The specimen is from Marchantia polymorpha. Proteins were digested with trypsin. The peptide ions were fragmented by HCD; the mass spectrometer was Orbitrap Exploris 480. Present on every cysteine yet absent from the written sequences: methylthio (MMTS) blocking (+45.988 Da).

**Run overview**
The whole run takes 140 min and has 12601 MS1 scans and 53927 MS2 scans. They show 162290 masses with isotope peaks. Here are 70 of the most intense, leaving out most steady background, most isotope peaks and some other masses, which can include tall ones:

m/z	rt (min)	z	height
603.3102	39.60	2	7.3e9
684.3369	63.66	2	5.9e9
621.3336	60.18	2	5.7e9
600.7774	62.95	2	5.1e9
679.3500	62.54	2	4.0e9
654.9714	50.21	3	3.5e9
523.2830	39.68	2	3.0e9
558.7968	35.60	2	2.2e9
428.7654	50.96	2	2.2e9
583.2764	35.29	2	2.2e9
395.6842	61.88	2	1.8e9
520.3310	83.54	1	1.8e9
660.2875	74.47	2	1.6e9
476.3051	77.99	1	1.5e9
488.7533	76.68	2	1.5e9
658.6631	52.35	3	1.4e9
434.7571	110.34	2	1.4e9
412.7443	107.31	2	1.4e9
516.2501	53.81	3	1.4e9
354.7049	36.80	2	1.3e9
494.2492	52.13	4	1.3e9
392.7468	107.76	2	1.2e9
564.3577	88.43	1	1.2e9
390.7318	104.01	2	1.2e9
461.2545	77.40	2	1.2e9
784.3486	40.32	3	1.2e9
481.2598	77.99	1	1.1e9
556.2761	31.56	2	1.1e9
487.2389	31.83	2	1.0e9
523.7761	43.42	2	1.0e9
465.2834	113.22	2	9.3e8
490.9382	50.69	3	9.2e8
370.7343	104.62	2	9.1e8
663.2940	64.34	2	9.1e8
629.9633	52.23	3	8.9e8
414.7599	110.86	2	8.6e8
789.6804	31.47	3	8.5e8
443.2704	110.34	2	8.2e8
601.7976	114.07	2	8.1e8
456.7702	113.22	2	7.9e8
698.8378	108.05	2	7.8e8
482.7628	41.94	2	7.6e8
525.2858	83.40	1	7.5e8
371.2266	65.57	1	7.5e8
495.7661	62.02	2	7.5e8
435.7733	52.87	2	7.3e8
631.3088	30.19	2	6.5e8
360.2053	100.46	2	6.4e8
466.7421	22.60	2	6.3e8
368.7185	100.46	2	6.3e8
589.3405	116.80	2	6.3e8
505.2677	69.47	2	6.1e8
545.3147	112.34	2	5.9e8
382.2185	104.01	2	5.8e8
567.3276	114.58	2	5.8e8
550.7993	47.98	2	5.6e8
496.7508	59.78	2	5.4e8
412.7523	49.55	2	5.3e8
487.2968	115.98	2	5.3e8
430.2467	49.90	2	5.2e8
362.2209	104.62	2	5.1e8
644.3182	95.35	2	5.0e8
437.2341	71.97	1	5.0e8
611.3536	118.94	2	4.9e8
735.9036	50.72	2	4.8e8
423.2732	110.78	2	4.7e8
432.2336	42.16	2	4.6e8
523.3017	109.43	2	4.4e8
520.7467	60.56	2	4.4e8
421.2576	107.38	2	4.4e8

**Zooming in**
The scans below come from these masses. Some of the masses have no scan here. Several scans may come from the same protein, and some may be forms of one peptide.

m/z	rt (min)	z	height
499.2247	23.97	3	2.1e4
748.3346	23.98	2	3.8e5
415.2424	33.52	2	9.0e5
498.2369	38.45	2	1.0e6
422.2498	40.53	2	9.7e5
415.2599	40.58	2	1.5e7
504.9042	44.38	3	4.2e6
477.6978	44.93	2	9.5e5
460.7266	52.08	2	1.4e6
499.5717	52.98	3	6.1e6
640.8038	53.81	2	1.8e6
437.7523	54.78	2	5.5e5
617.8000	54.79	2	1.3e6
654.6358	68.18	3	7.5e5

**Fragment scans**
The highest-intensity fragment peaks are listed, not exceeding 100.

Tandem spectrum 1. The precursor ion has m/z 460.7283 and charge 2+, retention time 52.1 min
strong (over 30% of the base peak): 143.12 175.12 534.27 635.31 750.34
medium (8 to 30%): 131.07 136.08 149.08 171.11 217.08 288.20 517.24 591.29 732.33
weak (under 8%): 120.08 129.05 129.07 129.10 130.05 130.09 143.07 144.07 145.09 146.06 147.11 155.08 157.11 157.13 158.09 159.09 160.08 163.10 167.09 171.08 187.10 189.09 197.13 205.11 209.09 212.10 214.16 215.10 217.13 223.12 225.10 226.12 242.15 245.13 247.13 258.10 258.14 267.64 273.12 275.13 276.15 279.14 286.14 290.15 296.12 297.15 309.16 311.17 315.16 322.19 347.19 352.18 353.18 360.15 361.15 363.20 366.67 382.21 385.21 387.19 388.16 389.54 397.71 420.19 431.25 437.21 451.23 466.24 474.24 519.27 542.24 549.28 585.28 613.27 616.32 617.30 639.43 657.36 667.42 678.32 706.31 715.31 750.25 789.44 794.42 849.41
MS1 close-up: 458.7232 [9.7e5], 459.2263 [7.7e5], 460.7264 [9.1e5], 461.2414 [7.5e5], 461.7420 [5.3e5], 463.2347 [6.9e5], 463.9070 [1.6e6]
Top candidate: AVDTPFDR - 0.99
Protein: Transmembrane 9 superfamily member (AXG93_4343s1660, A0A176VWY3)
Peak identities: 120.08 is imm(F); 143.12 is a2; 157.11 is y1-H2O; 158.09 is y1-NH3; 171.11 is b2; 175.12 is y1; 189.09 is internal DT-CO; 215.10 is internal VD; 217.08 is internal DT; 217.13 is internal PF-CO; 245.13 is internal PF; 258.14 is a3; 267.64 is y4 2+; 273.12 is y2-NH3; 286.14 is b3; 290.15 is y2; 309.16 is y5-H2O 2+; 360.15 is internal PFD; 366.67 is y6-H2O 2+; 387.19 is b4; 420.19 is y3-NH3; 437.21 is y3; 517.24 is y4-NH3; 534.27 is y4; 617.30 is y5-H2O; 635.31 is y5; 732.33 is y6-H2O; 750.34 is y6; 849.41 is y7

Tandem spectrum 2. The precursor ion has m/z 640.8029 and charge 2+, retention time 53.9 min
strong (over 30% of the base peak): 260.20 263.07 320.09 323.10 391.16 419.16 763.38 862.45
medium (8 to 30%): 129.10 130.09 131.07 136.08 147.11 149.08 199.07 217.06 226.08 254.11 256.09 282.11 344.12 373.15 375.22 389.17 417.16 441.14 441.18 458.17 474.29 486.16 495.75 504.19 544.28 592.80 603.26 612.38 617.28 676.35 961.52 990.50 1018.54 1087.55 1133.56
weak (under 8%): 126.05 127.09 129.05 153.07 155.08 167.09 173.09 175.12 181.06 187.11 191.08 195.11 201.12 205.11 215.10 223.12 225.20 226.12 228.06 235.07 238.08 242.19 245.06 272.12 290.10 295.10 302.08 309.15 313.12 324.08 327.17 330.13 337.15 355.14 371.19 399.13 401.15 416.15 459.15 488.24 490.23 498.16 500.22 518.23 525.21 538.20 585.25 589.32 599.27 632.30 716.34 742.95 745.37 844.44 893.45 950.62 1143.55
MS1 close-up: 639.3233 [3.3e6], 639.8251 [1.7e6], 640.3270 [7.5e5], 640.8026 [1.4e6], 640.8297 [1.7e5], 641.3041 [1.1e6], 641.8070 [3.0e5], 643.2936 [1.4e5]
Top candidate: M[Oxidation]DGVVSSDVDIK - 0.99
Protein: HMA domain-containing protein (Mp_5g20370, A0AAF6BKD7)
Peak identities: 129.10 is y1-H2O; 130.09 is y1-NH3; 147.11 is y1; 187.11 is internal VS; 199.07 is b2-CH4SO; 215.10 is internal DV; 235.07 is a2; 242.19 is y2-H2O; 245.06 is b2-H2O; 256.09 is b3-CH4SO; 260.20 is y2; 263.07 is b2; 272.12 is internal DGV; 290.10 is internal SSD; 302.08 is b3-H2O; 320.09 is b3; 330.13 is internal DVD; 371.19 is internal DGVV; 375.22 is y3; 389.17 is internal VSSD; 391.16 is a4; 401.15 is b4-H2O; 417.16 is internal SDVD; 419.16 is b4; 474.29 is y4; 490.23 is a5; 500.22 is b5-H2O; 518.23 is b5; 589.32 is y5; 676.35 is y6; 745.37 is y7-H2O; 763.38 is y7; 844.44 is y8-H2O; 862.45 is y8; 961.52 is y9; 1018.54 is y10; 1133.56 is y11

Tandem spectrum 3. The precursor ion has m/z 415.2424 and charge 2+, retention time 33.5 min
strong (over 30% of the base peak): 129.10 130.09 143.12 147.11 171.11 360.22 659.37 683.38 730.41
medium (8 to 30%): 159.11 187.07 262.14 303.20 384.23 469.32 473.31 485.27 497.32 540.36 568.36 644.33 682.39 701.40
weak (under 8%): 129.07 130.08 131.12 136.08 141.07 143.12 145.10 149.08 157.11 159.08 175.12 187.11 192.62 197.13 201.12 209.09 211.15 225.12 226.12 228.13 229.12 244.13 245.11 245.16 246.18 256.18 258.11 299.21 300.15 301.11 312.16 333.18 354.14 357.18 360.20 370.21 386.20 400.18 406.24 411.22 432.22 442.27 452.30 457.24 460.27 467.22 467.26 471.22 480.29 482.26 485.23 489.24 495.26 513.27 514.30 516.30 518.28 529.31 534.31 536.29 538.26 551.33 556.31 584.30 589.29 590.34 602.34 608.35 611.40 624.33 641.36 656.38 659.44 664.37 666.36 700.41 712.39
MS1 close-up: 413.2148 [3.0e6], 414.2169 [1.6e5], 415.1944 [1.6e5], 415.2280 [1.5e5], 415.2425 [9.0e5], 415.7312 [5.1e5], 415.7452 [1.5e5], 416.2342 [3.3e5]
Top candidate: VAGELGGVK - 0.99
Protein: HRDC domain-containing protein (AXG93_4875s1180, A0A176WMV8)
Peak identities: 129.07 is internal AG; 129.10 is y1-H2O; 130.09 is y1-NH3; 143.12 is a2; 147.11 is y1; 159.08 is internal GE-CO; 171.11 is b2; 187.07 is internal GE; 228.13 is b3; 246.18 is y2; 258.11 is internal AGE; 300.15 is internal GEL; 303.20 is y3; 357.18 is b4; 360.22 is y4; 473.31 is y5; 556.31 is a7; 584.30 is b7; 602.34 is y6; 641.36 is y7-H2O; 659.37 is y7; 712.39 is y8-H2O; 730.41 is y8
Probably co-isolated: RVQLADK, charge 2, m/z 415.25; its peaks: 256.18 is b2; 262.14 is y2; 333.18 is y3; 384.23 is b3; 497.32 is b4; 568.36 is b5; 683.38 is b6

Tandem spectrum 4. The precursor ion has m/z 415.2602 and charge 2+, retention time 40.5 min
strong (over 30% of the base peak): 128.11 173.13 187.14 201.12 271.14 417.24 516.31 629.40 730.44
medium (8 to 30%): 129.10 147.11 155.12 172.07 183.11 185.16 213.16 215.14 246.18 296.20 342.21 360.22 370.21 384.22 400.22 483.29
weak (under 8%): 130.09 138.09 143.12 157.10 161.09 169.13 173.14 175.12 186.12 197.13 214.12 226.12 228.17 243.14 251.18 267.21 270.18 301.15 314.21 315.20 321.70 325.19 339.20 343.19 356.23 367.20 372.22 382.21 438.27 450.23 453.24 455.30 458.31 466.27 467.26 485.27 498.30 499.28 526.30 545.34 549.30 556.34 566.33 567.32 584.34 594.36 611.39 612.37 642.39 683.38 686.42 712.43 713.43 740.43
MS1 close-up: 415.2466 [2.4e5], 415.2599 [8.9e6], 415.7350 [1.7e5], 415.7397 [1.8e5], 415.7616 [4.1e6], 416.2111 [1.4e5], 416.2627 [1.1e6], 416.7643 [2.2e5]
Top candidate: VTIVGNVK - 0.99
Protein: HMA domain-containing protein (Mp_5g20370, A0AAF6BKD7)
Peak identities: 129.10 is y1-H2O; 130.09 is y1-NH3; 147.11 is y1; 157.10 is internal VG; 172.07 is internal GN; 173.13 is a2; 183.11 is b2-H2O; 185.16 is internal IV-CO; 186.12 is internal NV-CO; 187.14 is internal TI-CO; 197.13 is internal TI-H2O; 201.12 is b2; 213.16 is internal IV; 214.12 is internal NV; 215.14 is internal TI; 228.17 is y2-H2O; 246.18 is y2; 270.18 is internal IVG; 271.14 is internal VGN; 296.20 is b3-H2O; 314.21 is b3; 315.20 is y6 2+; 342.21 is y3-H2O; 343.19 is y3-NH3; 360.22 is y3; 370.21 is internal VGNV; 384.22 is internal IVGN; 400.22 is y4-NH3; 417.24 is y4; 499.28 is y5-NH3; 516.31 is y5; 556.34 is a6; 566.33 is b6-H2O; 567.32 is b6-NH3; 584.34 is b6; 612.37 is y6-NH3; 629.40 is y6; 712.43 is y7-H2O; 730.44 is y7

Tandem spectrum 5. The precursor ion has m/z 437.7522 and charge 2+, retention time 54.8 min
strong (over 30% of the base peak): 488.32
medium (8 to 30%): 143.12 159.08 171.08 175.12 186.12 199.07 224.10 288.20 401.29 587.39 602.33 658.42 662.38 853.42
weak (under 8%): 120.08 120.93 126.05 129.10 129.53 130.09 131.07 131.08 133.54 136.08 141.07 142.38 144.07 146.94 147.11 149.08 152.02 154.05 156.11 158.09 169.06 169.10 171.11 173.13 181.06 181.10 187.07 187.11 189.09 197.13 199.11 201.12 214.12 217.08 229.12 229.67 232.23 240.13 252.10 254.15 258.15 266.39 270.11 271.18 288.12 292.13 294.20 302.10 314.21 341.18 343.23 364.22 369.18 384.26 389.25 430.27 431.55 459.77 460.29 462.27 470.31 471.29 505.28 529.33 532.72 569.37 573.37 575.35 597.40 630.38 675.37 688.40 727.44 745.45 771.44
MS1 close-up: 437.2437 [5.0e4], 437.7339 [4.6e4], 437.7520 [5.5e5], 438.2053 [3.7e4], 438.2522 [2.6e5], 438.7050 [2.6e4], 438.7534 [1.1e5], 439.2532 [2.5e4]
Top candidate: ESAVSLIR - 0.99
Protein: Hexosyltransferase (Mp_7g13550, A0AAF6BZ79)
Peak identities: 131.08 is internal SA-CO; 141.07 is internal SA-H2O; 143.12 is internal AV-CO; 158.09 is y1-NH3; 159.08 is internal SA; 169.10 is internal VS-H2O; 171.11 is internal AV; 173.13 is internal SL-CO; 175.12 is y1; 187.11 is internal VS; 189.09 is a2; 199.07 is b2-H2O; 201.12 is internal SL; 217.08 is b2; 240.13 is internal SAV-H2O; 258.15 is internal SAV; 270.11 is b3-H2O; 271.18 is y2-NH3; 288.12 is b3; 288.20 is y2; 294.20 is y5 2+; 314.21 is internal SLI; 369.18 is b4-H2O; 384.26 is y3-NH3; 401.29 is y3; 470.31 is y4-H2O; 471.29 is y4-NH3; 488.32 is y4; 569.37 is y5-H2O; 587.39 is y5; 658.42 is y6; 727.44 is y7-H2O; 745.45 is y7

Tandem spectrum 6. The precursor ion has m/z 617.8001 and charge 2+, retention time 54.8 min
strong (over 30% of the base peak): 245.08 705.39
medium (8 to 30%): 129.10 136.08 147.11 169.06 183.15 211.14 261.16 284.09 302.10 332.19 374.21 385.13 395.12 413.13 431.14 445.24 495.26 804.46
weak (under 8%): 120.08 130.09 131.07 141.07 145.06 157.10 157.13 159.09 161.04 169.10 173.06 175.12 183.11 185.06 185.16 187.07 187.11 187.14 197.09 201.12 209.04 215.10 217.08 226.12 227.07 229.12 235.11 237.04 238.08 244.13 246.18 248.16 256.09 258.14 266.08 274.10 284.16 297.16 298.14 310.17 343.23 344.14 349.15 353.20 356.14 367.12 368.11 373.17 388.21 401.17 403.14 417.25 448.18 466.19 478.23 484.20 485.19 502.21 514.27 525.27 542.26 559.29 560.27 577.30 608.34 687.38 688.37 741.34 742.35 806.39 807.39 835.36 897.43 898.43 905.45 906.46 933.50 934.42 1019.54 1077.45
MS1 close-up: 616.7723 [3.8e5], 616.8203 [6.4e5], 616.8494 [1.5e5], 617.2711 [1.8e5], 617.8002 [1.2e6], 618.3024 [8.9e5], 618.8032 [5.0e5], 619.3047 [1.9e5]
Top candidate: EGDEVPLYANK - 0.99
Protein: Transmembrane 9 superfamily member (AXG93_4343s1660, A0A176VWY3)
Peak identities: 129.10 is y1-H2O; 130.09 is y1-NH3; 136.08 is imm(Y); 145.06 is internal GD-CO; 147.11 is y1; 169.06 is b2-H2O; 173.06 is internal GD; 183.15 is internal PL-CO; 187.07 is b2; 201.12 is internal EV-CO; 211.14 is internal PL; 217.08 is internal DE-CO; 227.07 is internal DE-H2O; 229.12 is internal EV; 235.11 is internal YA; 244.13 is y2-NH3; 245.08 is internal DE; 261.16 is y2; 274.10 is a3; 284.09 is b3-H2O; 302.10 is b3; 332.19 is y3; 344.14 is internal DEV; 349.15 is internal YAN; 353.20 is y6 2+; 374.21 is internal PLY; 401.17 is internal GDEV; 403.14 is a4; 413.13 is b4-H2O; 431.14 is b4; 445.24 is internal PLYA; 478.23 is y4-NH3; 495.26 is y4; 559.29 is internal PLYAN; 608.34 is y5; 688.37 is y6-NH3; 705.39 is y6; 804.46 is y7; 933.50 is y8

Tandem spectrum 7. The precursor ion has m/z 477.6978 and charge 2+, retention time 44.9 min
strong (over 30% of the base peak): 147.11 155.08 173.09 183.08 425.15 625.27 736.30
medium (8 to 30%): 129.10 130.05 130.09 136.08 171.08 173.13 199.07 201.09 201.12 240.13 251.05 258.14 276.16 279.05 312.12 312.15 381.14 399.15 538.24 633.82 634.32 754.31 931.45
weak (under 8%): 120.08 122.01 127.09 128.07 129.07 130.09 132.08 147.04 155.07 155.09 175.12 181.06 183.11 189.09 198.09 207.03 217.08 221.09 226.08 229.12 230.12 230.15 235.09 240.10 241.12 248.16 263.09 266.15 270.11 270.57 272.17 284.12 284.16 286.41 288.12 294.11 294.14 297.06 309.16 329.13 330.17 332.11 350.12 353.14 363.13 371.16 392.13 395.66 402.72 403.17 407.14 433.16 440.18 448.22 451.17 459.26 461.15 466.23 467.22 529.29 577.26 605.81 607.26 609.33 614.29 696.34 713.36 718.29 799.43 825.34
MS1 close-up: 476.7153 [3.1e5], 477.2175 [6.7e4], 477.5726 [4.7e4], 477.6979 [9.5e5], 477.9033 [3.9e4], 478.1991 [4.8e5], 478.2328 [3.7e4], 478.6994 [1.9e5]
Top candidate: EAESLCEK - 0.99
Protein: Transmembrane 9 superfamily member (AXG93_4343s1660, A0A176VWY3)
Peak identities: 129.10 is y1-H2O; 130.09 is y1-NH3; 147.11 is y1; 173.09 is a2; 173.13 is internal SL-CO; 183.08 is b2-H2O; 183.11 is internal SL-H2O; 189.09 is internal ES-CO; 199.07 is internal ES-H2O; 201.09 is b2; 201.12 is internal SL; 217.08 is internal ES; 235.09 is internal LC-CO; 251.05 is internal CE-CO; 258.14 is y2-H2O; 263.09 is internal LC; 270.11 is internal AES-H2O; 276.16 is y2; 279.05 is internal CE; 288.12 is internal AES; 312.12 is b3-H2O; 312.15 is internal ESL-H2O; 330.17 is internal ESL; 332.11 is internal SLC-H2O; 350.12 is internal SLC; 392.13 is internal LCE; 399.15 is b4-H2O; 407.14 is y3-H2O; 425.15 is y3; 538.24 is y4; 607.26 is y5-H2O; 625.27 is y5; 736.30 is y6-H2O; 754.31 is y6; 825.34 is y7

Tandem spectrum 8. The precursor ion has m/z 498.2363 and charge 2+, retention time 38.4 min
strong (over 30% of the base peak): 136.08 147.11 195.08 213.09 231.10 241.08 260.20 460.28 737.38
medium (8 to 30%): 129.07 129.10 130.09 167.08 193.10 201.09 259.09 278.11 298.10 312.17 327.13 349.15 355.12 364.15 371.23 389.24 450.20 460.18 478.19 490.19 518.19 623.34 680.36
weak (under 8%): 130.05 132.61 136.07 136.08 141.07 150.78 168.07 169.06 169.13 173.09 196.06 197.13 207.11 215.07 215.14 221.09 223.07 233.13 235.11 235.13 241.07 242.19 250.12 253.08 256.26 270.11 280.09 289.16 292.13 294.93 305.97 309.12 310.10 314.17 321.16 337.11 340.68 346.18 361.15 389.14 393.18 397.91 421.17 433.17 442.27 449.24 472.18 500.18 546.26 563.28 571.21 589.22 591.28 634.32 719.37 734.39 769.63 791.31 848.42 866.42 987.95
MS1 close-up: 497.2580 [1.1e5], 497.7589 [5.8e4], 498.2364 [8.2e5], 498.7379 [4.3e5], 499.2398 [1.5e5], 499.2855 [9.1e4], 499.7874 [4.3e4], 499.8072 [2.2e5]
Top candidate: EEGGYAEIK - 0.99
Protein: glutamine synthetase (MARPO_3414s0001, A0A2R6VXF8)
Peak identities: 129.10 is y1-H2O; 130.09 is y1-NH3; 136.08 is imm(Y); 147.11 is y1; 173.09 is internal AE-CO; 193.10 is internal GY-CO; 201.09 is internal AE; 207.11 is internal YA-CO; 221.09 is internal GY; 231.10 is a2; 235.11 is internal YA; 241.08 is b2-H2O; 242.19 is y2-H2O; 259.09 is b2; 260.20 is y2; 278.11 is internal GGY; 292.13 is internal GYA; 298.10 is b3-H2O; 312.17 is y5 2+; 314.17 is internal AEI; 340.68 is y6 2+; 349.15 is internal GGYA; 355.12 is b4-H2O; 364.15 is internal YAE; 371.23 is y3-H2O; 389.24 is y3; 421.17 is internal GYAE; 442.27 is y4-H2O; 460.28 is y4; 518.19 is b5-H2O; 589.22 is b6-H2O; 623.34 is y5; 680.36 is y6; 719.37 is y7-H2O; 737.38 is y7; 848.42 is y8-H2O; 866.42 is y8

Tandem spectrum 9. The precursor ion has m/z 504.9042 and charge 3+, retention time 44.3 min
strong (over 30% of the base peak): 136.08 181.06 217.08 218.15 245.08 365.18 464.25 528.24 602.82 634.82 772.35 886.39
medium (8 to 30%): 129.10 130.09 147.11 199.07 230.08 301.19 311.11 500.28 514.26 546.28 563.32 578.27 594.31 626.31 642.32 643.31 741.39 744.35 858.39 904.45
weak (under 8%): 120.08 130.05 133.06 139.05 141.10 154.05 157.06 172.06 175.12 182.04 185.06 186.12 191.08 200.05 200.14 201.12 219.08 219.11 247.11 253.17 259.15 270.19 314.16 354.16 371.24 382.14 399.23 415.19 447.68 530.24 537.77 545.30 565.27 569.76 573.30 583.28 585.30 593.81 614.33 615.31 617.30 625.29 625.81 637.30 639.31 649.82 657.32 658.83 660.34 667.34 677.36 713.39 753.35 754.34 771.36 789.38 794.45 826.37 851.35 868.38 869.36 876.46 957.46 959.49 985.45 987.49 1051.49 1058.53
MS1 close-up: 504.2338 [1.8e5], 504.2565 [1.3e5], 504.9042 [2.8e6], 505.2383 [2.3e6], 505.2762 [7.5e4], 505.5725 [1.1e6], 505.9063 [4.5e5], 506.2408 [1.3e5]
Top candidate: DELREENVYM[Oxidation]AK - 0.99
Protein: 14-3-3 domain-containing protein (AXG93_1130s1190, A0A176VJA6)
Peak identities: 129.10 is y1-H2O; 130.09 is y1-NH3; 136.08 is imm(Y); 147.11 is y1; 191.08 is internal M[Oxidation]A-CO; 200.14 is y2-H2O; 201.12 is y2-NH3; 217.08 is a2; 218.15 is y2; 219.08 is internal M[Oxidation]A; 245.08 is b2; 270.19 is internal LR; 301.19 is y3-CH4SO; 311.11 is internal YM[Oxidation]; 314.16 is y5 2+; 365.18 is y3; 382.14 is internal YM[Oxidation]A; 399.23 is internal ELR; 415.19 is internal REE; 464.25 is y4-CH4SO; 514.26 is b4; 528.24 is y4; 546.28 is y9-CH4SO 2+; 563.32 is y5-CH4SO; 569.76 is y9-NH3 2+; 578.27 is y9 2+; 602.82 is y10-CH4SO 2+; 615.31 is a5; 625.29 is b5-H2O; 625.81 is y10-H2O 2+; 626.31 is y10-NH3 2+; 634.82 is y10 2+; 643.31 is b5; 677.36 is y6-CH4SO; 744.35 is a6; 754.34 is b6-H2O; 772.35 is b6; 858.39 is a7; 868.38 is b7-H2O; 869.36 is b7-NH3; 886.39 is b7; 957.46 is a8; 985.45 is b8

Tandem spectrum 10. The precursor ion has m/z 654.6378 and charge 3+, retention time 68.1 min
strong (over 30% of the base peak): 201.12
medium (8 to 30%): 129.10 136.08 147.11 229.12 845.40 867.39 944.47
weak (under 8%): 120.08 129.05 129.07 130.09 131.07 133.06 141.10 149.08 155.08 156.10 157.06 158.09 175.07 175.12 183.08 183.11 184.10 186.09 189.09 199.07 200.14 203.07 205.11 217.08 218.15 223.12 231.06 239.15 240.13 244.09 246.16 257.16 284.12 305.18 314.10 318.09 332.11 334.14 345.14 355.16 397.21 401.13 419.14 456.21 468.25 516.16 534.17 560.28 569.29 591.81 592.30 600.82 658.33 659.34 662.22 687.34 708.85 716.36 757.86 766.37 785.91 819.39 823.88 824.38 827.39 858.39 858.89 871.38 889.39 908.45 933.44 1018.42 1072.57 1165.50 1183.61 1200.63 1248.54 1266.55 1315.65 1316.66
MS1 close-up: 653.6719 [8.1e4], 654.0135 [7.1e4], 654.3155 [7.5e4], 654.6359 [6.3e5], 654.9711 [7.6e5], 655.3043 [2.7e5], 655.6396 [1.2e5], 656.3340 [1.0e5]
Top candidate: DISDDTDQKVEFTYSAK - 0.99
Protein: Transmembrane 9 superfamily member (AXG93_4343s1660, A0A176VWY3)
Peak identities: 120.08 is imm(F); 129.10 is y1-H2O; 130.09 is y1-NH3; 136.08 is imm(Y); 147.11 is y1; 175.07 is internal SD-CO; 189.09 is internal DT-CO; 199.07 is internal DT-H2O; 200.14 is y2-H2O; 201.12 is a2; 203.07 is internal SD; 217.08 is internal DT; 218.15 is y2; 229.12 is b2; 231.06 is internal DD; 244.09 is internal DQ; 257.16 is internal QK; 305.18 is y3; 314.10 is internal DDT-H2O; 318.09 is internal SDD; 332.11 is internal DDT; 345.14 is internal TDQ; 419.14 is internal SDDT; 468.25 is y4; 569.29 is y5; 591.81 is y10-H2O 2+; 592.30 is y10-NH3 2+; 600.82 is y10 2+; 658.33 is y11 2+; 708.85 is y12 2+; 716.36 is y6; 757.86 is y13-NH3 2+; 766.37 is y13 2+; 823.88 is y14 2+; 824.38 is y14 2+ M+1; 827.39 is y7-H2O; 845.40 is y7; 858.39 is y15-H2O 2+; 867.39 is y15 2+; 944.47 is y8; 1018.42 is b9; 1072.57 is y9; 1200.63 is y10; 1315.65 is y11; 1316.66 is y11 M+1

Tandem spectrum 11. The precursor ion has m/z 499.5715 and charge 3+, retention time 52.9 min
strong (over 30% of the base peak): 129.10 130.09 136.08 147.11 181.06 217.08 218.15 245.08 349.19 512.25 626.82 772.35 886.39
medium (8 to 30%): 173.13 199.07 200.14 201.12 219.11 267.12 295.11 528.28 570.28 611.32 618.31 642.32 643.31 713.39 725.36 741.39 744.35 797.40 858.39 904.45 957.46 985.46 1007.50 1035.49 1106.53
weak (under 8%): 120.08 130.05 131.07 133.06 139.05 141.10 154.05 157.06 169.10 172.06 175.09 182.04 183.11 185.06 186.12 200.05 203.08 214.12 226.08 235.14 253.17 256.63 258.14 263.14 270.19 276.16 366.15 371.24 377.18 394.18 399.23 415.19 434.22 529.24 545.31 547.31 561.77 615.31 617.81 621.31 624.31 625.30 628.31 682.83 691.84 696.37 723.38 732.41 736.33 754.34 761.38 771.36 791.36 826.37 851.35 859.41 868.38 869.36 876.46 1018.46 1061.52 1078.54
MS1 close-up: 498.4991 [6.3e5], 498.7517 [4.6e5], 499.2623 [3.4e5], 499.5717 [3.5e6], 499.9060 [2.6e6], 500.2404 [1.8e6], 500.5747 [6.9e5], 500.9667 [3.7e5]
Relative to scan 9, the neutral mass is about 16.00 Da lighter. The peaks in common include that scan's b2, b5, b6, b7, b8, y1 and y2. Shifted by that mass, divided by the ion's charge: that scan's y3 to 349.19, y4 to 512.25, y9 2+ to 570.28, y10 2+ to 626.82.
Top candidate: DELREENVYMAK - 0.99
Protein: 14-3-3 domain-containing protein (AXG93_1130s1190, A0A176VJA6)
Peak identities: 129.10 is y1-H2O; 130.09 is y1-NH3; 136.08 is imm(Y); 147.11 is y1; 175.09 is internal MA-CO; 186.12 is internal NV-CO; 200.14 is y2-H2O; 201.12 is y2-NH3; 203.08 is internal MA; 214.12 is internal NV; 217.08 is a2; 218.15 is y2; 235.14 is internal VY-CO; 245.08 is b2; 256.63 is y4 2+; 263.14 is internal VY; 267.12 is internal YM-CO; 270.19 is internal LR; 295.11 is internal YM; 349.19 is y3; 366.15 is internal YMA; 377.18 is internal NVY; 394.18 is internal VYM; 399.23 is internal ELR; 415.19 is internal REE; 512.25 is y4; 528.28 is internal ELRE; 529.24 is internal REEN; 561.77 is y9-NH3 2+; 570.28 is y9 2+; 611.32 is y5; 615.31 is a5; 617.81 is y10-H2O 2+; 618.31 is y10-NH3 2+; 625.30 is b5-H2O; 626.82 is y10 2+; 643.31 is b5; 682.83 is y11-NH3 2+; 725.36 is y6; 744.35 is a6; 754.34 is b6-H2O; 772.35 is b6; 858.39 is a7; 868.38 is b7-H2O; 869.36 is b7-NH3; 886.39 is b7; 957.46 is a8; 985.46 is b8

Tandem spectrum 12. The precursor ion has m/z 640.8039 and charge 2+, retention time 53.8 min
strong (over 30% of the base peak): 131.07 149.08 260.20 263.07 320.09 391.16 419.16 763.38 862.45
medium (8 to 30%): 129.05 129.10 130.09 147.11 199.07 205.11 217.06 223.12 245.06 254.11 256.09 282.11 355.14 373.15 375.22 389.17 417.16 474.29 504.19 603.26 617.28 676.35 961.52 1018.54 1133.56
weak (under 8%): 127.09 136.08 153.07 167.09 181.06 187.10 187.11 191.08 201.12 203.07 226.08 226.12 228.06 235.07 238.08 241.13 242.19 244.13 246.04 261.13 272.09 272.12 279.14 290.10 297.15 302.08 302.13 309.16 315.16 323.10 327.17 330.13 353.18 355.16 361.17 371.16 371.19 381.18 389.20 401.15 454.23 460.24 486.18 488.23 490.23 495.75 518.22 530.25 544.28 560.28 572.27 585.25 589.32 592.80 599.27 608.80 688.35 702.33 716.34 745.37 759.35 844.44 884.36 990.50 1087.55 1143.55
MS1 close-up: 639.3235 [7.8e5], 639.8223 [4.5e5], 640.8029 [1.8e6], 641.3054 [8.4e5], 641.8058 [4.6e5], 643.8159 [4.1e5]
The same precursor as scan 2 and at about the same time. Shared peaks include scan 2's y4, y5, y6, y7, y8, y9, y10 and y11.
Top candidate: M[Oxidation]DGVVSSDVDIK - 0.99
Protein: HMA domain-containing protein (Mp_5g20370, A0AAF6BKD7)
Peak identities: 129.10 is y1-H2O; 130.09 is y1-NH3; 147.11 is y1; 187.11 is internal VS; 199.07 is b2-CH4SO; 203.07 is internal SD; 235.07 is a2; 242.19 is y2-H2O; 245.06 is b2-H2O; 256.09 is b3-CH4SO; 260.20 is y2; 263.07 is b2; 272.09 is internal SSD-H2O; 272.12 is internal DGV; 290.10 is internal SSD; 302.08 is b3-H2O; 302.13 is internal SDV; 320.09 is b3; 330.13 is internal DVD; 355.16 is b4-CH4SO; 371.19 is internal DGVV; 375.22 is y3; 389.17 is internal VSSD; 391.16 is a4; 401.15 is b4-H2O; 417.16 is internal SDVD; 419.16 is b4; 454.23 is b5-CH4SO; 474.29 is y4; 490.23 is a5; 518.22 is b5; 589.32 is y5; 608.80 is precursor-CH4SO 2+; 676.35 is y6; 745.37 is y7-H2O; 763.38 is y7; 844.44 is y8-H2O; 862.45 is y8; 961.52 is y9; 1018.54 is y10; 1133.56 is y11

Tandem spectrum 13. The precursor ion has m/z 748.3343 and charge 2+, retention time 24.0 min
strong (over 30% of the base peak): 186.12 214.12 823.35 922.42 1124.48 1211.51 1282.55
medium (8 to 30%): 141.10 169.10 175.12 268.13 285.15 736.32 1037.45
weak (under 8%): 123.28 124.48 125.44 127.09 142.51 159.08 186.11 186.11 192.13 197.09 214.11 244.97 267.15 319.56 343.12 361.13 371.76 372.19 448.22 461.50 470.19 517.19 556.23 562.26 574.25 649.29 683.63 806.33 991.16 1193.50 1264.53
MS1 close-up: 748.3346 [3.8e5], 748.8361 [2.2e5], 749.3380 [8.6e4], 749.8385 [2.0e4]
Top candidate: NVASSDVSSSNSGER - 0.99
Protein: HRDC domain-containing protein (AXG93_4875s1180, A0A176WMV8)
Peak identities: 159.08 is internal AS; 175.12 is y1; 186.12 is a2; 197.09 is b2-NH3; 214.12 is b2; 267.15 is b3-H2O; 268.13 is b3-NH3; 285.15 is b3; 361.13 is internal ASSD; 372.19 is b4; 448.22 is y4; 556.23 is b6-H2O; 562.26 is y5; 574.25 is b6; 649.29 is y6; 736.32 is y7; 806.33 is y8-NH3; 823.35 is y8; 922.42 is y9; 1037.45 is y10; 1124.48 is y11; 1193.50 is y12-H2O; 1211.51 is y12; 1264.53 is y13-H2O; 1282.55 is y13

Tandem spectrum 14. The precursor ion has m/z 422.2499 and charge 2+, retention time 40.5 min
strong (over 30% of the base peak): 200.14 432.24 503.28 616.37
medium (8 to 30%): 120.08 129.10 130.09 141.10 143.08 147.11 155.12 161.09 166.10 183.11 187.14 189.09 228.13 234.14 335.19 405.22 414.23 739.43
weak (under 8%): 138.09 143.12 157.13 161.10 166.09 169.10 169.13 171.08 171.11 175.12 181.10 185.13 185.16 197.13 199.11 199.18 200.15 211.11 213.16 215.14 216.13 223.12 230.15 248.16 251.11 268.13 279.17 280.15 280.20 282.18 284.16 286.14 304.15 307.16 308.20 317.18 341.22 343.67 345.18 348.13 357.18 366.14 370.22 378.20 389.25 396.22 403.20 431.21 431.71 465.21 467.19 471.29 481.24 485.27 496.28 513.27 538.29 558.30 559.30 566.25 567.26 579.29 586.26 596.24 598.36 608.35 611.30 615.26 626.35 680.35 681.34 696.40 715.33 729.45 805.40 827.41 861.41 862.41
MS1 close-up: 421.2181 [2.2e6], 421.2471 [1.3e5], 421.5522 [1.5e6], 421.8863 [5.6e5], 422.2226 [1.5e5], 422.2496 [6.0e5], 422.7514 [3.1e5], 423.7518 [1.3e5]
Top candidate: NLLAPTSK - 0.99
Protein: 4-coumarate--CoA ligase (Mp_1g05060, A0AAF6ALN0)
Peak identities: 129.10 is y1-H2O; 130.09 is y1-NH3; 141.10 is internal AP-CO; 147.11 is y1; 157.13 is internal LA-CO; 161.09 is internal TS-CO; 169.10 is internal AP; 171.08 is internal TS-H2O; 171.11 is internal PT-CO; 181.10 is internal PT-H2O; 185.13 is internal LA; 189.09 is internal TS; 199.11 is internal PT; 200.14 is a2; 211.11 is b2-NH3; 216.13 is y2-H2O; 228.13 is b2; 234.14 is y2; 268.13 is internal PTS-H2O; 282.18 is internal LAP; 286.14 is internal PTS; 317.18 is y3-H2O; 335.19 is y3; 341.22 is b3; 357.18 is internal APTS; 414.23 is y4-H2O; 432.24 is y4; 485.27 is y5-H2O; 503.28 is y5; 598.36 is y6-H2O; 616.37 is y6; 729.45 is y7

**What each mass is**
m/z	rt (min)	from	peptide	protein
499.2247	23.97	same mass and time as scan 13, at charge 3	NVASSDVSSSNSGER	HRDC domain-containing protein (A0A176WMV8)
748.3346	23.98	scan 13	NVASSDVSSSNSGER	HRDC domain-containing protein (A0A176WMV8)
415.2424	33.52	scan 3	VAGELGGVK	HRDC domain-containing protein (A0A176WMV8)
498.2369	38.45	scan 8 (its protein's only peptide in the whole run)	EEGGYAEIK	glutamine synthetase (A0A2R6VXF8) (rests on one peptide)
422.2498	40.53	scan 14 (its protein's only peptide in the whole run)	NLLAPTSK	4-coumarate--CoA ligase (A0AAF6ALN0) (rests on one peptide)
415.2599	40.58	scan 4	VTIVGNVK	HMA domain-containing protein (A0AAF6BKD7)
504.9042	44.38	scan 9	DELREENVYM[Oxidation]AK	14-3-3 domain-containing protein (A0A176VJA6)
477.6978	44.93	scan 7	EAESLCEK	Transmembrane 9 superfamily member (A0A176VWY3)
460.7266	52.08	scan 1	AVDTPFDR	Transmembrane 9 superfamily member (A0A176VWY3)
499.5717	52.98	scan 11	DELREENVYMAK	14-3-3 domain-containing protein (A0A176VJA6)
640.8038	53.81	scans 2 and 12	M[Oxidation]DGVVSSDVDIK	HMA domain-containing protein (A0AAF6BKD7)
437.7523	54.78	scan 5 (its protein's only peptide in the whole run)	ESAVSLIR	Hexosyltransferase (A0AAF6BZ79) (rests on one peptide)
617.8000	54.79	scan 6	EGDEVPLYANK	Transmembrane 9 superfamily member (A0A176VWY3)
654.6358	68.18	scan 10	DISDDTDQKVEFTYSAK	Transmembrane 9 superfamily member (A0A176VWY3)

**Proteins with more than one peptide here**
- Scans 1, 6, 7 and 10: 4 peptides of Transmembrane 9 superfamily member (AXG93_4343s1660, A0A176VWY3). These scans cover residues 36-46, 100-107, 180-196 and 199-206 of its 588 residues.
- Scans 2, 4 and 12: 2 peptides of HMA domain-containing protein (Mp_5g20370, A0AAF6BKD7). These scans cover residues 27-38 and 42-49 of its 70 residues.
- Scans 3 and 13: 2 peptides of HRDC domain-containing protein (AXG93_4875s1180, A0A176WMV8). These scans cover residues 120-134 and 589-597 of its 1111 residues.